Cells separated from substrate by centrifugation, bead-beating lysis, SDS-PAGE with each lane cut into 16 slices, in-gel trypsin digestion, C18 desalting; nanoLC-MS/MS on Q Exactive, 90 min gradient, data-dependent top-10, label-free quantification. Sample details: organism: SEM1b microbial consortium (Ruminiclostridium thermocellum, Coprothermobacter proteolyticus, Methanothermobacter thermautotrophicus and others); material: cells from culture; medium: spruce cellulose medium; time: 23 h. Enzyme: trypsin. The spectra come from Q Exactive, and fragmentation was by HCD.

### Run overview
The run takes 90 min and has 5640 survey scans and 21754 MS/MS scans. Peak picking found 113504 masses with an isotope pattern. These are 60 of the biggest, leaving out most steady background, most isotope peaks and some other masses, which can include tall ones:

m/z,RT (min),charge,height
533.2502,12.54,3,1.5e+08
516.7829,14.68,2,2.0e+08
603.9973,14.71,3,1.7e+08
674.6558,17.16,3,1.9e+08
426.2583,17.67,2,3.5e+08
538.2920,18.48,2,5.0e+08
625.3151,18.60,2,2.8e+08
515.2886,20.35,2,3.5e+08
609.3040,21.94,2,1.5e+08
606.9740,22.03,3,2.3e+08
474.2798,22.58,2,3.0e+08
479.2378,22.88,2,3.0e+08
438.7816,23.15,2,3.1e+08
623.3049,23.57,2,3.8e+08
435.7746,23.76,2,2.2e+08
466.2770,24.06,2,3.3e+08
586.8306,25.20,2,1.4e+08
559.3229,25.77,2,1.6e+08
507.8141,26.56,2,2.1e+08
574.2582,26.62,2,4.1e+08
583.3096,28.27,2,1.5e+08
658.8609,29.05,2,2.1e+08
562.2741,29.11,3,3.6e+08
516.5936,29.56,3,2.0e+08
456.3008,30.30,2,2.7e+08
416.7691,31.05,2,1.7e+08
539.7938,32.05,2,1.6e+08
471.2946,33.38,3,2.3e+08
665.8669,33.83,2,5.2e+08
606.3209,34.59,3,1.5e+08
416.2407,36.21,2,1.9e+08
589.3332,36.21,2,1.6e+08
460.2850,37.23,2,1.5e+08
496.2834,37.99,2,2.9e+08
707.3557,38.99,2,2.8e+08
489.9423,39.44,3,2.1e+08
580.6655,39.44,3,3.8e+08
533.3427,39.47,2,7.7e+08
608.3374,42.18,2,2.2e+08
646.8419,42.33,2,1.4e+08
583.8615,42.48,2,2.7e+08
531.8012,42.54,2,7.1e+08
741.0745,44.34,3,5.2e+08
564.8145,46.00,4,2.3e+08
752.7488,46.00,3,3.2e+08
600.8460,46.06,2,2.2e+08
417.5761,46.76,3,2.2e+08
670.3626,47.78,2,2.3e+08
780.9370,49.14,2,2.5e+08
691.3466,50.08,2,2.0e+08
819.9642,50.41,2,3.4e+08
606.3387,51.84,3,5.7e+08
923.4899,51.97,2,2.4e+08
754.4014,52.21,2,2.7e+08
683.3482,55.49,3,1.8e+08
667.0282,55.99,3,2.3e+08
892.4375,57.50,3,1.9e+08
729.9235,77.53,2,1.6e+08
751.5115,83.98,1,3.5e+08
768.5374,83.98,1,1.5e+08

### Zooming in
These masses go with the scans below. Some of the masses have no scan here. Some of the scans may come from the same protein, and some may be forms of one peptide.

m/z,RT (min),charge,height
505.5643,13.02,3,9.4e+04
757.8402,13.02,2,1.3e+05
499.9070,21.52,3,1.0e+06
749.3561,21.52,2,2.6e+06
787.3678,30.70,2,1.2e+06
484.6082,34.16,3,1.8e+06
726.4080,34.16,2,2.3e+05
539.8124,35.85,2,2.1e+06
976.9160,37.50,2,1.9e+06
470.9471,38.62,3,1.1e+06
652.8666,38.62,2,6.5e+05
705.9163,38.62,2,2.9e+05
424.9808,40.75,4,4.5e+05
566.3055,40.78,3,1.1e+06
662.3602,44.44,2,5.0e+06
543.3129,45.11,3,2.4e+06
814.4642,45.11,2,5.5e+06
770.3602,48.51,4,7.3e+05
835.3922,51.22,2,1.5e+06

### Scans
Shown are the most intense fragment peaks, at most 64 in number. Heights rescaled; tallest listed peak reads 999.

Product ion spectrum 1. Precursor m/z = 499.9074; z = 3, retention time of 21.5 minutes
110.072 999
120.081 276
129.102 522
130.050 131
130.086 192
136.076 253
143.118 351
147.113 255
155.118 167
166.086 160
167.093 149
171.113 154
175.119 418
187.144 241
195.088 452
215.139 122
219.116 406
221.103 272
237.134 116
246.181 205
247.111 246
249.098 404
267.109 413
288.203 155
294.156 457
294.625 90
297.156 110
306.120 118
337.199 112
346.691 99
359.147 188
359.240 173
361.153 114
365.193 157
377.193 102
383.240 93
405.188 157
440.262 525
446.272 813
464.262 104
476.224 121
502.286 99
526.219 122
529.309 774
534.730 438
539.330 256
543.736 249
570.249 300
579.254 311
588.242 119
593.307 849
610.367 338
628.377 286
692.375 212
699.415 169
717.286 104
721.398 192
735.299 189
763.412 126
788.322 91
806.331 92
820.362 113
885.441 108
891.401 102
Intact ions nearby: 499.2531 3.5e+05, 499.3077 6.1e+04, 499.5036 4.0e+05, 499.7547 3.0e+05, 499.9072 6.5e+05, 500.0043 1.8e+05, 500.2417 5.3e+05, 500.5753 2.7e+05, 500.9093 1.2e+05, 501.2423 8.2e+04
Sequence: M(ox)VNSGTEAVM(ox)SAIR [firm, 99%]
From: Glutamate-1-semialdehyde 2,1-aminomutase (hemL, A3DIF3, Acetivibrio thermocellus)
Peak annotations:
110.072 999 ?
120.081 276 ?
129.102 522 ?
130.050 131 ?
130.086 192 ?
136.076 253 ?
143.118 351 ?
147.113 255 ?
155.118 167 ?
166.086 160 ?
167.093 149 ?
171.113 154 ?
175.119 418 y1
187.144 241 ?
195.088 452 ?
215.139 122 ?
219.116 406 a2
221.103 272 ?
237.134 116 ?
246.181 205 ?
247.111 246 b2
249.098 404 ?
267.109 413 ?
288.203 155 y2
294.156 457 ?
294.625 90 ?
297.156 110 y5++
306.120 118 ?
337.199 112 ?
346.691 99 y6++
359.147 188 ?
359.240 173 y3
361.153 114 b3
365.193 157 ?
377.193 102 ?
383.240 93 ?
405.188 157 ?
440.262 525 ?
446.272 813 y4
464.262 104 ?
476.224 121 ?
502.286 99 ?
526.219 122 ?
529.309 774 y5-CH4SO
534.730 438 ?
539.330 256 ?
543.736 249 ?
570.249 300 ?
579.254 311 ?
588.242 119 b6-H2O
593.307 849 y5
610.367 338 ?
628.377 286 y6-CH4SO
692.375 212 y6
699.415 169 y7-CH4SO
717.286 104 b7-H2O
721.398 192 ?
735.299 189 b7
763.412 126 y7
788.322 91 b8-H2O
806.331 92 b8
820.362 113 ?
885.441 108 ?
891.401 102 ?

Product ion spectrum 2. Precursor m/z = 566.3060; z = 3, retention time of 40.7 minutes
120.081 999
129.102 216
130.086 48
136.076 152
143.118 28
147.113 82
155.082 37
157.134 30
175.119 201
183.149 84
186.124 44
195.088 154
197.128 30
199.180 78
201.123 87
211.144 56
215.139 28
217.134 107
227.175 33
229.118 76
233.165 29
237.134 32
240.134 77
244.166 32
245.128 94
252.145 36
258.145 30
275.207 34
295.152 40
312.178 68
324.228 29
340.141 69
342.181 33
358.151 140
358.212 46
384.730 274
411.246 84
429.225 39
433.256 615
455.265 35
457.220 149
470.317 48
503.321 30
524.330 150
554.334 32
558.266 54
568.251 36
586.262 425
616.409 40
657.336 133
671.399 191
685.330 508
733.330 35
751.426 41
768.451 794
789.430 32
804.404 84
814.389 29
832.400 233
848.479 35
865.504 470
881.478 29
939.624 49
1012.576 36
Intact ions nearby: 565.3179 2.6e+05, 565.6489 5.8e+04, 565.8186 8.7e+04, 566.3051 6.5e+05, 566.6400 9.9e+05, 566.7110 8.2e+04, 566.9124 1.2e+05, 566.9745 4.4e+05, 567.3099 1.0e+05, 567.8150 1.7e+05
Sequence: HGYVEVFPPFLVHR [firm, 99%]
From: Serine--tRNA ligase (serS, A3DI04, Acetivibrio thermocellus)
Peak annotations:
120.081 999 imm F
129.102 216 ?
130.086 48 ?
136.076 152 imm Y
143.118 28 ?
147.113 82 ?
155.082 37 ?
157.134 30 ?
175.119 201 y1
183.149 84 ?
186.124 44 ?
195.088 154 b2
197.128 30 ?
199.180 78 ?
201.123 87 int VE-CO
211.144 56 ?
215.139 28 ?
217.134 107 int FP-CO
227.175 33 ?
229.118 76 int VE
233.165 29 ?
237.134 32 int VH
240.134 77 ?
244.166 32 ?
245.128 94 int FP
252.145 36 ?
258.145 30 ?
275.207 34 ?
295.152 40 y2-NH3
312.178 68 y2
324.228 29 ?
340.141 69 b3-H2O
342.181 33 int FPP
358.151 140 b3
358.212 46 int PFL
384.730 274 y6++
411.246 84 y3
429.225 39 a4
433.256 615 y7++
455.265 35 int PPFL
457.220 149 b4
470.317 48 ?
503.321 30 ?
524.330 150 y4
554.334 32 int PPFLV
558.266 54 a5
568.251 36 b5-H2O
586.262 425 b5
616.409 40 ?
657.336 133 a6
671.399 191 y5
685.330 508 b6
733.330 35 ?
751.426 41 y6-NH3
768.451 794 y6
789.430 32 ?
804.404 84 a7
814.389 29 b7-H2O
832.400 233 b7
848.479 35 y7-NH3
865.504 470 y7
881.478 29 ?
939.624 49 ?
1012.576 36 y8

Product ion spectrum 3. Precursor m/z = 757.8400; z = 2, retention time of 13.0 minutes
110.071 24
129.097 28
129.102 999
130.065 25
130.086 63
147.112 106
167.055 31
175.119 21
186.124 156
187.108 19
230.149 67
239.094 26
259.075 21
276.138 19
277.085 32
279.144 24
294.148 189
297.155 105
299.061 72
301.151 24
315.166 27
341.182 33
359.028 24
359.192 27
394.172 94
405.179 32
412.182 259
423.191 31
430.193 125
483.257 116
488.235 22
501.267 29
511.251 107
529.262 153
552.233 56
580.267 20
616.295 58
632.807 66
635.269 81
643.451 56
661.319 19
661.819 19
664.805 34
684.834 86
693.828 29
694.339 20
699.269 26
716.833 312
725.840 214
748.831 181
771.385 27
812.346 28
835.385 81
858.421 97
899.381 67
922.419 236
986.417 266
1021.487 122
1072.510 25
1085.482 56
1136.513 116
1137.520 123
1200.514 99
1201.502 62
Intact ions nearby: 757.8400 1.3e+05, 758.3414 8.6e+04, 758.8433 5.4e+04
Sequence: EGKDVSSLM(ox)EEM(ox)K [firm, 99%]
From: Serine--tRNA ligase (serS, A3DI04, Acetivibrio thermocellus)
Peak annotations:
110.071 24 ?
129.097 28 ?
129.102 999 y1-H2O
130.065 25 ?
130.086 63 y1-NH3
147.112 106 y1
167.055 31 ?
175.119 21 ?
186.124 156 ?
187.108 19 ?
230.149 67 y2-CH4SO
239.094 26 ?
259.075 21 ?
276.138 19 y2-H2O
277.085 32 ?
279.144 24 ?
294.148 189 y2
297.155 105 b3-H2O
299.061 72 ?
301.151 24 int GKD
315.166 27 b3
341.182 33 ?
359.028 24 ?
359.192 27 y3-CH4SO
394.172 94 ?
405.179 32 y3-H2O
412.182 259 b4-H2O
423.191 31 y3
430.193 125 b4
483.257 116 ?
488.235 22 y4-CH4SO
501.267 29 a5
511.251 107 b5-H2O
529.262 153 b5
552.233 56 y4
580.267 20 ?
616.295 58 b6
632.807 66 y11-CH4SO++
635.269 81 y5-CH4SO
643.451 56 ?
661.319 19 ?
661.819 19 ?
664.805 34 y11++
684.834 86 ?
693.828 29 ?
694.339 20 ?
699.269 26 y5
716.833 312 ?
725.840 214 precursor-CH4SO++
748.831 181 precursor-H2O++
771.385 27 ?
812.346 28 y6
835.385 81 y7-CH4SO
858.421 97 ?
899.381 67 y7
922.419 236 y8-CH4SO
986.417 266 y8
1021.487 122 y9-CH4SO
1072.510 25 ?
1085.482 56 y9
1136.513 116 y10-CH4SO
1137.520 123 y10-CH4SO 13C
1200.514 99 y10
1201.502 62 ?

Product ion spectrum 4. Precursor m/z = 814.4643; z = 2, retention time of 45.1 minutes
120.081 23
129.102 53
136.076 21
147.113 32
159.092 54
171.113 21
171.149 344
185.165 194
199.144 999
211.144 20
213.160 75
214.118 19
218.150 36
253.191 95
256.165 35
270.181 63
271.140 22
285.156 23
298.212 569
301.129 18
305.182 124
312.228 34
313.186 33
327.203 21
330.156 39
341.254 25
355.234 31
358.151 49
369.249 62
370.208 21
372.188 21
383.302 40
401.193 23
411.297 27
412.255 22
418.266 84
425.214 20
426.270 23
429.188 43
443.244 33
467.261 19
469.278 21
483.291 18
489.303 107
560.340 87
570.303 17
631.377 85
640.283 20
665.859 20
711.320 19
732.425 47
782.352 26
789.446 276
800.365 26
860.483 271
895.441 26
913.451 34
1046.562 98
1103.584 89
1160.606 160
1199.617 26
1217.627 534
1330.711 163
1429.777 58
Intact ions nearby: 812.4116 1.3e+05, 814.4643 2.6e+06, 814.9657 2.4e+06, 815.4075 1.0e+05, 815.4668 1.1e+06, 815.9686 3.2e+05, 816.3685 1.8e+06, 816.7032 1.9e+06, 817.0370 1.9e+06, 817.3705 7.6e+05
Sequence: VVIVGGGAGGLSTASNIR [good, 85%]
From: FAD-dependent oxidoreductase (HA285_00170, A0A7J4MTF4, Methanothermobacter thermautotrophicus)
Peak annotations:
120.081 23 ?
129.102 53 ?
136.076 21 ?
147.113 32 ?
159.092 54 ?
171.113 21 int GL
171.149 344 a2
185.165 194 int VI-CO
199.144 999 b2
211.144 20 ?
213.160 75 int VI
214.118 19 int VGG
218.150 36 ?
253.191 95 ?
256.165 35 ?
270.181 63 int IVG
271.140 22 int VGGG
285.156 23 ?
298.212 569 ?
301.129 18 ?
305.182 124 ?
312.228 34 b3
313.186 33 ?
327.203 21 int IVGG
330.156 39 ?
341.254 25 ?
355.234 31 ?
358.151 49 ?
369.249 62 int VIVG
370.208 21 ?
372.188 21 ?
383.302 40 a4
401.193 23 ?
411.297 27 b4
412.255 22 ?
418.266 84 ?
425.214 20 ?
426.270 23 ?
429.188 43 ?
443.244 33 ?
467.261 19 ?
469.278 21 ?
483.291 18 ?
489.303 107 ?
560.340 87 ?
570.303 17 ?
631.377 85 ?
640.283 20 ?
665.859 20 ?
711.320 19 ?
732.425 47 ?
782.352 26 ?
789.446 276 ?
800.365 26 ?
860.483 271 ?
895.441 26 ?
913.451 34 ?
1046.562 98 y11
1103.584 89 y12
1160.606 160 y13
1199.617 26 y14-H2O
1217.627 534 y14
1330.711 163 ?
1429.777 58 y16

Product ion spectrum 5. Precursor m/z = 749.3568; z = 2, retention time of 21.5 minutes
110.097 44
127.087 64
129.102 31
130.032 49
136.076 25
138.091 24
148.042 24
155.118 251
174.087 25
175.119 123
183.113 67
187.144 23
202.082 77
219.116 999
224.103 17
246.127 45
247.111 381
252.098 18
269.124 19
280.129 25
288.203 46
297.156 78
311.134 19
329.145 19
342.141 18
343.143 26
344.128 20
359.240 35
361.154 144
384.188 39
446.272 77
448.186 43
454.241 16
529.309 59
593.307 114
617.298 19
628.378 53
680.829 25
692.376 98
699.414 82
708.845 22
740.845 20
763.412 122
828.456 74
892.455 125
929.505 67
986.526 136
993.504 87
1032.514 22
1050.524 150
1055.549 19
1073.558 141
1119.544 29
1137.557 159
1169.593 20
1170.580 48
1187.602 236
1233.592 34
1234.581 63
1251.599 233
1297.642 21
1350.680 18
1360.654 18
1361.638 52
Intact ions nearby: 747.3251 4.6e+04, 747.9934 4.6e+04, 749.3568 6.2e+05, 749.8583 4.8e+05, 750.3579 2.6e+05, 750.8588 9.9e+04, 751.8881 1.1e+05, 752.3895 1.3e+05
Same neutral mass as scan 1, at another charge and at about the same time. Shared peaks include scan 1's b3, y1, y2, y3, y4, y5, y6 and y7.
Sequence: M(ox)VNSGTEAVM(ox)SAIR [firm, 99%]
From: Glutamate-1-semialdehyde 2,1-aminomutase (hemL, A3DIF3, Acetivibrio thermocellus)
Peak annotations:
110.097 44 ?
127.087 64 ?
129.102 31 ?
130.032 49 ?
136.076 25 ?
138.091 24 ?
148.042 24 ?
155.118 251 ?
174.087 25 int NS-CO
175.119 123 y1
183.113 67 b2-CH4SO
187.144 23 ?
202.082 77 int NS
219.116 999 a2
224.103 17 ?
246.127 45 ?
247.111 381 b2
252.098 18 ?
269.124 19 ?
280.129 25 ?
288.203 46 y2
297.156 78 b3-CH4SO
311.134 19 ?
329.145 19 ?
342.141 18 ?
343.143 26 b3-H2O
344.128 20 b3-NH3
359.240 35 y3
361.154 144 b3
384.188 39 b4-CH4SO
446.272 77 y4
448.186 43 b4
454.241 16 ?
529.309 59 y5-CH4SO
593.307 114 y5
617.298 19 y12-H2O++
628.378 53 y6-CH4SO
680.829 25 ?
692.376 98 y6
699.414 82 y7-CH4SO
708.845 22 ?
740.845 20 precursor-NH3++
763.412 122 y7
828.456 74 y8-CH4SO
892.455 125 y8
929.505 67 y9-CH4SO
986.526 136 y10-CH4SO
993.504 87 y9
1032.514 22 y10-H2O
1050.524 150 y10
1055.549 19 ?
1073.558 141 y11-CH4SO
1119.544 29 y11-H2O
1137.557 159 y11
1169.593 20 ?
1170.580 48 ?
1187.602 236 y12-CH4SO
1233.592 34 y12-H2O
1234.581 63 y12-NH3
1251.599 233 y12
1297.642 21 ?
1350.680 18 ?
1360.654 18 ?
1361.638 52 ?

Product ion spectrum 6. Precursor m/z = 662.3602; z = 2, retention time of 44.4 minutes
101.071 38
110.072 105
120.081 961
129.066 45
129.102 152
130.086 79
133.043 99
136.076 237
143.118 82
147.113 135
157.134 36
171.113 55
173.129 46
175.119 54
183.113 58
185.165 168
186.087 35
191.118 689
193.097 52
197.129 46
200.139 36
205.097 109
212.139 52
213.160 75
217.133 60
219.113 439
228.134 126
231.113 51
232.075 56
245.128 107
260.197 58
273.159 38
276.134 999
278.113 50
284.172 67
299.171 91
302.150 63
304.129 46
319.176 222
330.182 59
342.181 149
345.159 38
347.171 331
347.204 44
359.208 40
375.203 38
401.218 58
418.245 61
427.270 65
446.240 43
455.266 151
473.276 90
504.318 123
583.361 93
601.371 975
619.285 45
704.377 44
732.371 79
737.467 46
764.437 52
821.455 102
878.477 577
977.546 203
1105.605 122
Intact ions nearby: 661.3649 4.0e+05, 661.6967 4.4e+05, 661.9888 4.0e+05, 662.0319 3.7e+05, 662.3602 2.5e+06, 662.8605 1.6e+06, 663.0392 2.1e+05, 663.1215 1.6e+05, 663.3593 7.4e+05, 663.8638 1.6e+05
Sequence: AFGAVGGYPPFIK [firm, 99%]
From: Glutamate-1-semialdehyde 2,1-aminomutase (hemL, A3DIF3, Acetivibrio thermocellus)
Peak annotations:
101.071 38 int GA-CO
110.072 105 ?
120.081 961 imm F
129.066 45 int GA
129.102 152 y1-H2O
130.086 79 y1-NH3
133.043 99 ?
136.076 237 imm Y
143.118 82 int AV-CO
147.113 135 y1
157.134 36 ?
171.113 55 int AV
173.129 46 ?
175.119 54 ?
183.113 58 ?
185.165 168 ?
186.087 35 ?
191.118 689 a2
193.097 52 ?
197.129 46 ?
200.139 36 ?
205.097 109 int FG
212.139 52 ?
213.160 75 ?
217.133 60 int PF-CO
219.113 439 b2
228.134 126 int GAV
231.113 51 ?
232.075 56 ?
245.128 107 int PF
260.197 58 y2
273.159 38 ?
276.134 999 b3
278.113 50 int GGY
284.172 67 ?
299.171 91 ?
302.150 63 ?
304.129 46 ?
319.176 222 a4
330.182 59 ?
342.181 149 int PPF
345.159 38 ?
347.171 331 b4
347.204 44 ?
359.208 40 ?
375.203 38 int FGAV
401.218 58 ?
418.245 61 a5
427.270 65 ?
446.240 43 b5
455.266 151 int PPFI
473.276 90 ?
504.318 123 y4
583.361 93 ?
601.371 975 y5
619.285 45 ?
704.377 44 ?
732.371 79 ?
737.467 46 ?
764.437 52 y6
821.455 102 y7
878.477 577 y8
977.546 203 y9
1105.605 122 y11

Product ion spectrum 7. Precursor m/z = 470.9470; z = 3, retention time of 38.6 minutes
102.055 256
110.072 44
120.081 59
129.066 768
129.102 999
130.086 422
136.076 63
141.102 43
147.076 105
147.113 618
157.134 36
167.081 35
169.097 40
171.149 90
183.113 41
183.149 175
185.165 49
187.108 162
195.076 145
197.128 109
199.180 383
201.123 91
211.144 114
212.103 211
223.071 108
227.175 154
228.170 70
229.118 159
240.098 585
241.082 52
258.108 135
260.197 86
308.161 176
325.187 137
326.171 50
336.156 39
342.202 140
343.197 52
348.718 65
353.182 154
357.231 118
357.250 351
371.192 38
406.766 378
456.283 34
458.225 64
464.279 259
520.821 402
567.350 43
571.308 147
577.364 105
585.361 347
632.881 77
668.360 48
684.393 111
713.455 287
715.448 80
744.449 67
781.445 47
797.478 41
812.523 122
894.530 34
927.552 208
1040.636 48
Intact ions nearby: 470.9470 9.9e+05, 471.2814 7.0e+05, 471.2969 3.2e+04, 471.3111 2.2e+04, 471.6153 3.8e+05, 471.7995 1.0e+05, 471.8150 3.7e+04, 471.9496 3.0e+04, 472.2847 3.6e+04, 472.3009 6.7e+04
Sequence: EQILDVKDLPIK [firm, 99%]
From: Serine--tRNA ligase (serS, A3DI04, Acetivibrio thermocellus)
Peak annotations:
102.055 256 a1
110.072 44 ?
120.081 59 ?
129.066 768 ?
129.102 999 y1-H2O
130.086 422 y1-NH3
136.076 63 ?
141.102 43 ?
147.076 105 ?
147.113 618 y1
157.134 36 ?
167.081 35 ?
169.097 40 ?
171.149 90 ?
183.113 41 ?
183.149 175 int LP-CO
185.165 49 ?
187.108 162 ?
195.076 145 ?
197.128 109 ?
199.180 383 int IL-CO
201.123 91 int LD-CO
211.144 114 int LP
212.103 211 ?
223.071 108 ?
227.175 154 int IL
228.170 70 int VK
229.118 159 int LD
240.098 585 b2-H2O
241.082 52 b2-NH3
258.108 135 b2
260.197 86 y2
308.161 176 ?
325.187 137 ?
326.171 50 int DLP
336.156 39 ?
342.202 140 int ILD
343.197 52 a3
348.718 65 y6-NH3++
353.182 154 b3-H2O
357.231 118 y6++
357.250 351 y3
371.192 38 b3
406.766 378 y7++
456.283 34 int LDVK
458.225 64 int DVKD
464.279 259 y8++
520.821 402 y9++
567.350 43 y5-H2O
571.308 147 ?
577.364 105 y10++
585.361 347 y5
632.881 77 y11-NH3++
668.360 48 ?
684.393 111 ?
713.455 287 y6
715.448 80 ?
744.449 67 ?
781.445 47 ?
797.478 41 ?
812.523 122 y7
894.530 34 ?
927.552 208 y8
1040.636 48 y9

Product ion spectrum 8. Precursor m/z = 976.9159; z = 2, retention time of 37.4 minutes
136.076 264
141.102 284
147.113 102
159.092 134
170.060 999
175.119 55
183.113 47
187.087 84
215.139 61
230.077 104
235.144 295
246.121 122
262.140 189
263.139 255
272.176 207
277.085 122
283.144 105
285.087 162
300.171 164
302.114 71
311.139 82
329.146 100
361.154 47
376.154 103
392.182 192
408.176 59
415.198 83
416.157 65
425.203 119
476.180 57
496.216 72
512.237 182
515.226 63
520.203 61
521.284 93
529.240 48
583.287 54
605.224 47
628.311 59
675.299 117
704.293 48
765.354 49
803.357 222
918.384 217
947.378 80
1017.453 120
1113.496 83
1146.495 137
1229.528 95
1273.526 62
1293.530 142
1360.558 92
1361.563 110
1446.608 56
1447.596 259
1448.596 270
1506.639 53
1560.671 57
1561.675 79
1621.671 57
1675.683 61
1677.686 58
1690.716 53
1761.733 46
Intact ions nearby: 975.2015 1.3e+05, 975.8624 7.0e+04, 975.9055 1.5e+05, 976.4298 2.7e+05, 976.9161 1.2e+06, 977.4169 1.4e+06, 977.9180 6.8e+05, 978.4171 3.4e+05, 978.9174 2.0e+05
Sequence: YVEISSC(cam)SNFEDFQAR picked at isotope +1 [tentative, 50%]
From: Serine--tRNA ligase (serS, A3DI04, Acetivibrio thermocellus), if the peptide is right
Peak annotations:
136.076 264 imm Y
141.102 284 ?
147.113 102 ?
159.092 134 ?
170.060 999 ?
175.119 55 y1
183.113 47 ?
187.087 84 ?
215.139 61 ?
230.077 104 ?
235.144 295 a2
246.121 122 ?
262.140 189 ?
263.139 255 b2
272.176 207 ?
277.085 122 ?
283.144 105 ?
285.087 162 ?
300.171 164 ?
302.114 71 ?
311.139 82 ?
329.146 100 ?
361.154 47 ?
376.154 103 ?
392.182 192 b3
408.176 59 ?
415.198 83 ?
416.157 65 ?
425.203 119 ?
476.180 57 ?
496.216 72 ?
512.237 182 ?
515.226 63 ?
520.203 61 int EDFQ
521.284 93 y4
529.240 48 ?
583.287 54 ?
605.224 47 ?
628.311 59 ?
675.299 117 ?
704.293 48 ?
765.354 49 y6
803.357 222 ?
918.384 217 ?
947.378 80 ?
1017.453 120 ?
1113.496 83 y9
1146.495 137 ?
1229.528 95 ?
1273.526 62 y10
1293.530 142 ?
1360.558 92 y11
1361.563 110 y11 13C
1446.608 56 ?
1447.596 259 y12
1448.596 270 y12 13C
1506.639 53 ?
1560.671 57 y13
1561.675 79 y13 13C
1621.671 57 ?
1675.683 61 ?
1677.686 58 ?
1690.716 53 ?
1761.733 46 ?

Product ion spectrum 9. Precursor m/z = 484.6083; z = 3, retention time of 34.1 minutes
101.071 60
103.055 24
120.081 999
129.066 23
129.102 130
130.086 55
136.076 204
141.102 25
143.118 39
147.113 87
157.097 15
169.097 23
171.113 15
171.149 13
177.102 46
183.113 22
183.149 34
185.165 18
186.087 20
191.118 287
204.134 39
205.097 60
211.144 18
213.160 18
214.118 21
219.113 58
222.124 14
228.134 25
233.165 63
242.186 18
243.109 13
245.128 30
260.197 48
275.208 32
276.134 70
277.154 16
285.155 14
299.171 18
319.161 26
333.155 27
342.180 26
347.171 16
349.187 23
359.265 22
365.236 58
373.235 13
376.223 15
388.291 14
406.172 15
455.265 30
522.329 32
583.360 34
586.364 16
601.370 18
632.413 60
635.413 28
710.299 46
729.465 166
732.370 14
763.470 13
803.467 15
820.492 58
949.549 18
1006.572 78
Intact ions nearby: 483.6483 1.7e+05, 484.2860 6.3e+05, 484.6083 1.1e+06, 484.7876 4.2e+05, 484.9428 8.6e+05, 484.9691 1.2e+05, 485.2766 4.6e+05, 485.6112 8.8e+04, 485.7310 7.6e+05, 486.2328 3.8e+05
Relative to scan 6, this peptide measures about 128.10 Da heavier. Shared peaks include that scan's b2, b3, b4 and y1. Moved by the same mass: scan 6's y2 to 388.291 (y3 here), y4 to 632.413 (y5 here), y5 to 729.465 (y6 here), y7 to 949.549 (y8 here), y8 to 1006.572 (y9 here).
Sequence: AFGAVGGYPPFIKK [firm, 99%]
From: Glutamate-1-semialdehyde 2,1-aminomutase (hemL, A3DIF3, Acetivibrio thermocellus)
Peak annotations:
101.071 60 int GA-CO
103.055 24 ?
120.081 999 imm F
129.066 23 int GA
129.102 130 y1-H2O
130.086 55 y1-NH3
136.076 204 imm Y
141.102 25 ?
143.118 39 int AV-CO
147.113 87 y1
157.097 15 int VG
169.097 23 ?
171.113 15 int AV
171.149 13 ?
177.102 46 int FG-CO
183.113 22 ?
183.149 34 ?
185.165 18 ?
186.087 20 ?
191.118 287 a2
204.134 39 ?
205.097 60 int FG
211.144 18 ?
213.160 18 ?
214.118 21 int VGG
219.113 58 b2
222.124 14 ?
228.134 25 int GAV
233.165 63 ?
242.186 18 int IK
243.109 13 ?
245.128 30 int PF
260.197 48 ?
275.208 32 y2
276.134 70 b3
277.154 16 ?
285.155 14 int GAVG
299.171 18 ?
319.161 26 ?
333.155 27 ?
342.180 26 int PPF
347.171 16 b4
349.187 23 ?
359.265 22 ?
365.236 58 y6++
373.235 13 ?
376.223 15 ?
388.291 14 y3
406.172 15 ?
455.265 30 int PPFI
522.329 32 ?
583.360 34 int PPFIK
586.364 16 ?
601.370 18 ?
632.413 60 y5
635.413 28 ?
710.299 46 ?
729.465 166 y6
732.370 14 ?
763.470 13 ?
803.467 15 ?
820.492 58 ?
949.549 18 y8
1006.572 78 y9

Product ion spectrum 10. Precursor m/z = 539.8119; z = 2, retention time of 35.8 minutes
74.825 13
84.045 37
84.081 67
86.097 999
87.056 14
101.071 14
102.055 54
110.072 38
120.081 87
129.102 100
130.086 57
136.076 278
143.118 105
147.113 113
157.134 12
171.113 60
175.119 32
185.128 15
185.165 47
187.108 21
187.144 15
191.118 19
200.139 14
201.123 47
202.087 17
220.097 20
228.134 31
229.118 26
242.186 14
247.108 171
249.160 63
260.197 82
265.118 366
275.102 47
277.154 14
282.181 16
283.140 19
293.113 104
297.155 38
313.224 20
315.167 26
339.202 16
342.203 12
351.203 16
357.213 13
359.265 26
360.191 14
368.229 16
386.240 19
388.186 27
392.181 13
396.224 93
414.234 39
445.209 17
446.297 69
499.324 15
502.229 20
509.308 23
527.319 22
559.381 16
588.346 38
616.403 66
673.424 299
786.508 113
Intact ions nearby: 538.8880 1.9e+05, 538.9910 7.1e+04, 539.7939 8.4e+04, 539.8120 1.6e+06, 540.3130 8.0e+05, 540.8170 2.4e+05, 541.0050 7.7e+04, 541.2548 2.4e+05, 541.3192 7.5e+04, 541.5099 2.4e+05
Sequence: EYLGGISVIK [firm, 99%]
From: Serine--tRNA ligase (serS, A3DI04, Acetivibrio thermocellus)
Peak annotations:
74.825 13 ?
84.045 37 imm E-H2O
84.081 67 imm K-NH3
86.097 999 imm L/I
87.056 14 ?
101.071 14 ?
102.055 54 a1
110.072 38 ?
120.081 87 ?
129.102 100 y1-H2O
130.086 57 y1-NH3
136.076 278 imm Y
143.118 105 int LG-CO
147.113 113 y1
157.134 12 ?
171.113 60 int LG
175.119 32 ?
185.128 15 ?
185.165 47 ?
187.108 21 int SV
187.144 15 ?
191.118 19 ?
200.139 14 ?
201.123 47 int IS
202.087 17 ?
220.097 20 ?
228.134 31 int LGG
229.118 26 ?
242.186 14 y2-H2O
247.108 171 ?
249.160 63 int YL-CO
260.197 82 y2
265.118 366 a2
275.102 47 b2-H2O
277.154 14 int YL
282.181 16 ?
283.140 19 ?
293.113 104 b2
297.155 38 ?
313.224 20 ?
315.167 26 int GGIS
339.202 16 ?
342.203 12 ?
351.203 16 ?
357.213 13 int GISV
359.265 26 y3
360.191 14 ?
368.229 16 ?
386.240 19 ?
388.186 27 b3-H2O
392.181 13 ?
396.224 93 ?
414.234 39 ?
445.209 17 b4-H2O
446.297 69 y4
499.324 15 ?
502.229 20 b5-H2O
509.308 23 ?
527.319 22 ?
559.381 16 y5
588.346 38 ?
616.403 66 y6
673.424 299 y7
786.508 113 y8

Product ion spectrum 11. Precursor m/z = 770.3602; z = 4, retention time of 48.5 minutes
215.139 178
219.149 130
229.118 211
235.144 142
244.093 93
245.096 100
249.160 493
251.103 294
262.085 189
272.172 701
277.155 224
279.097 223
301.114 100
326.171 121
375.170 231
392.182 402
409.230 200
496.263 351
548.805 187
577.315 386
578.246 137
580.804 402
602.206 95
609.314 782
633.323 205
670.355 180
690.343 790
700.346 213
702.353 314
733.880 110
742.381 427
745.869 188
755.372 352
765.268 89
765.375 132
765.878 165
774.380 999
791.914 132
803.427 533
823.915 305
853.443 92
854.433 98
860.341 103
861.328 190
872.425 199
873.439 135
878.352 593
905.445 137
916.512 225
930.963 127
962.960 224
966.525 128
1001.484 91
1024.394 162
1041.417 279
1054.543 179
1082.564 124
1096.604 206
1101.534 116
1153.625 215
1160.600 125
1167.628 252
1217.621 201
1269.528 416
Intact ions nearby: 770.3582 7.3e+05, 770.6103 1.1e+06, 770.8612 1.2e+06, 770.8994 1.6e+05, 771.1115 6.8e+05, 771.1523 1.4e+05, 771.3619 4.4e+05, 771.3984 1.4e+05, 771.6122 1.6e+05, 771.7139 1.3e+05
Sequence: IYDADGNEYIDYVGSWGPM(ox)ILGHSHPR [firm, 99%]
From: Glutamate-1-semialdehyde 2,1-aminomutase (hemL, A3DIF3, Acetivibrio thermocellus)
Peak annotations:
215.139 178 ?
219.149 130 ?
229.118 211 int ID
235.144 142 ?
244.093 93 int NE
245.096 100 int PM(ox)
249.160 493 a2
251.103 294 int YD-CO
262.085 189 ?
272.172 701 y2
277.155 224 b2
279.097 223 int YD
301.114 100 int GNE
326.171 121 ?
375.170 231 ?
392.182 402 b3
409.230 200 y3
496.263 351 y4
548.805 187 y10-CH4SO++
577.315 386 y11-CH4SO++
578.246 137 b5
580.804 402 y10++
602.206 95 ?
609.314 782 y11++
633.323 205 y5
670.355 180 y12-CH4SO++
690.343 790 y6
700.346 213 ?
702.353 314 y12++
733.880 110 ?
742.381 427 y14-CH4SO++
745.869 188 y13++
755.372 352 ?
765.268 89 ?
765.375 132 y14-H2O++
765.878 165 y14-H2O++ 13C
774.380 999 y14++
791.914 132 y15-CH4SO++
803.427 533 y7
823.915 305 y15++
853.443 92 ?
854.433 98 ?
860.341 103 b8-H2O
861.328 190 b8-NH3
872.425 199 ?
873.439 135 ?
878.352 593 b8
905.445 137 y16++
916.512 225 y8
930.963 127 y17-CH4SO++
962.960 224 y17++
966.525 128 ?
1001.484 91 ?
1024.394 162 b9-NH3
1041.417 279 b9
1054.543 179 ?
1082.564 124 ?
1096.604 206 y10-CH4SO
1101.534 116 ?
1153.625 215 y11-CH4SO
1160.600 125 y10
1167.628 252 ?
1217.621 201 y11
1269.528 416 b11

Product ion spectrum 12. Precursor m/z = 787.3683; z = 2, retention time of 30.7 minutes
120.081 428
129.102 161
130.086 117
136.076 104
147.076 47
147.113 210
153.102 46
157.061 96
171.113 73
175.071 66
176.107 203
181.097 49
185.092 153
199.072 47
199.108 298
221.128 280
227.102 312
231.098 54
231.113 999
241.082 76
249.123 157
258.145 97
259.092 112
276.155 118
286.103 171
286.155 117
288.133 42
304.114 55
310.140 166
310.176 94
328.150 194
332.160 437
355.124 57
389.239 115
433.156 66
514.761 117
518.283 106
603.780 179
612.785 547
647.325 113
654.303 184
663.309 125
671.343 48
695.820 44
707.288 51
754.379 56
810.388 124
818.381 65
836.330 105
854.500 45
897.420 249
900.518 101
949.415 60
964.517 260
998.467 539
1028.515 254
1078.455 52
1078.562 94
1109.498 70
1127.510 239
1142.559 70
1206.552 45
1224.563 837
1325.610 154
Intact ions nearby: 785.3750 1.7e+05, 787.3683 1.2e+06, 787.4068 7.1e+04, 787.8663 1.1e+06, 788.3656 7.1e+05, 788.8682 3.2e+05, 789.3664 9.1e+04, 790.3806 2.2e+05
Sequence: FTTPETSYEELEK [firm, 99%]
From: Serine--tRNA ligase (serS, A3DI04, Acetivibrio thermocellus)
Peak annotations:
120.081 428 imm F
129.102 161 y1-H2O
130.086 117 y1-NH3
136.076 104 imm Y
147.076 47 ?
147.113 210 y1
153.102 46 ?
157.061 96 ?
171.113 73 int TP-CO
175.071 66 ?
176.107 203 ?
181.097 49 int TP-H2O
185.092 153 ?
199.072 47 ?
199.108 298 int TP
221.128 280 a2
227.102 312 int PE
231.098 54 int ET
231.113 999 b2-H2O
241.082 76 int EE-H2O
249.123 157 b2
258.145 97 y2-H2O
259.092 112 int EE
276.155 118 y2
286.103 171 ?
286.155 117 ?
288.133 42 ?
304.114 55 ?
310.140 166 int TPE-H2O
310.176 94 ?
328.150 194 int TPE
332.160 437 b3-H2O
355.124 57 ?
389.239 115 y3
433.156 66 ?
514.761 117 ?
518.283 106 y4
603.780 179 y10-H2O++
612.785 547 y10++
647.325 113 y5
654.303 184 y11-H2O++
663.309 125 y11++
671.343 48 ?
695.820 44 ?
707.288 51 int PETSYE
754.379 56 ?
810.388 124 y6
818.381 65 ?
836.330 105 ?
854.500 45 ?
897.420 249 y7
900.518 101 ?
949.415 60 ?
964.517 260 ?
998.467 539 y8
1028.515 254 ?
1078.455 52 ?
1078.562 94 ?
1109.498 70 y9-H2O
1127.510 239 y9
1142.559 70 ?
1206.552 45 y10-H2O
1224.563 837 y10
1325.610 154 y11
Another precursor seems to contribute: SSEENPLM(ox)M(ox)TLYK (2+, m/z 787.86): 175.071 b2; 304.114 b3; 310.176 y2; 433.156 b4; 671.343 y5; 818.381 y6; 1028.515 y8; 1142.559 y9

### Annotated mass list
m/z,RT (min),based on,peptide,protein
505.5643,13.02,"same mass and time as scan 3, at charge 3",EGKDVSSLM(ox)EEM(ox)K,serS
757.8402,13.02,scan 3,EGKDVSSLM(ox)EEM(ox)K,serS
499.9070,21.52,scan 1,M(ox)VNSGTEAVM(ox)SAIR,hemL
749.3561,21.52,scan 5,M(ox)VNSGTEAVM(ox)SAIR,hemL
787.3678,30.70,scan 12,FTTPETSYEELEK,serS
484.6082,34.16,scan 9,AFGAVGGYPPFIKK,hemL
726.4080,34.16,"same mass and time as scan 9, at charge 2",AFGAVGGYPPFIKK,hemL
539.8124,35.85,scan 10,EYLGGISVIK,serS
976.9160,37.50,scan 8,YVEISSC(cam)SNFEDFQAR picked at isotope +1 (uncertain),"serS, if the peptide is right"
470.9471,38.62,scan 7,EQILDVKDLPIK,serS
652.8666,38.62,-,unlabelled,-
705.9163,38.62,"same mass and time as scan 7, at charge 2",EQILDVKDLPIK,serS
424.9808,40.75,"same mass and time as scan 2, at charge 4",HGYVEVFPPFLVHR,serS
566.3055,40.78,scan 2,HGYVEVFPPFLVHR,serS
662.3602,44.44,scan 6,AFGAVGGYPPFIK,hemL
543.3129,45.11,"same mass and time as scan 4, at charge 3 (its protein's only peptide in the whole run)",VVIVGGGAGGLSTASNIR,FAD-dependent oxidoreductase (A0A7J4MTF4) (rests on one peptide)
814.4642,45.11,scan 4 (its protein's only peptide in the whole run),VVIVGGGAGGLSTASNIR,FAD-dependent oxidoreductase (A0A7J4MTF4) (rests on one peptide)
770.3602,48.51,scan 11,IYDADGNEYIDYVGSWGPM(ox)ILGHSHPR,hemL
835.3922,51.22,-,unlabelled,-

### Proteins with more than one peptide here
- Scans 1, 5, 6, 9 and 11: 4 peptides of Glutamate-1-semialdehyde 2,1-aminomutase (hemL, A3DIF3, Acetivibrio thermocellus). These scans cover residues 27-40, 46-72 and 113-126 of its 427 residues.
- Scans 2, 3, 7, 10 and 12: 5 peptides of Serine--tRNA ligase (serS, A3DI04, Acetivibrio thermocellus). These scans cover residues 64-76, 188-201, 241-252, 288-300 and 414-423 of its 423 residues. Scan 8 may belong here too.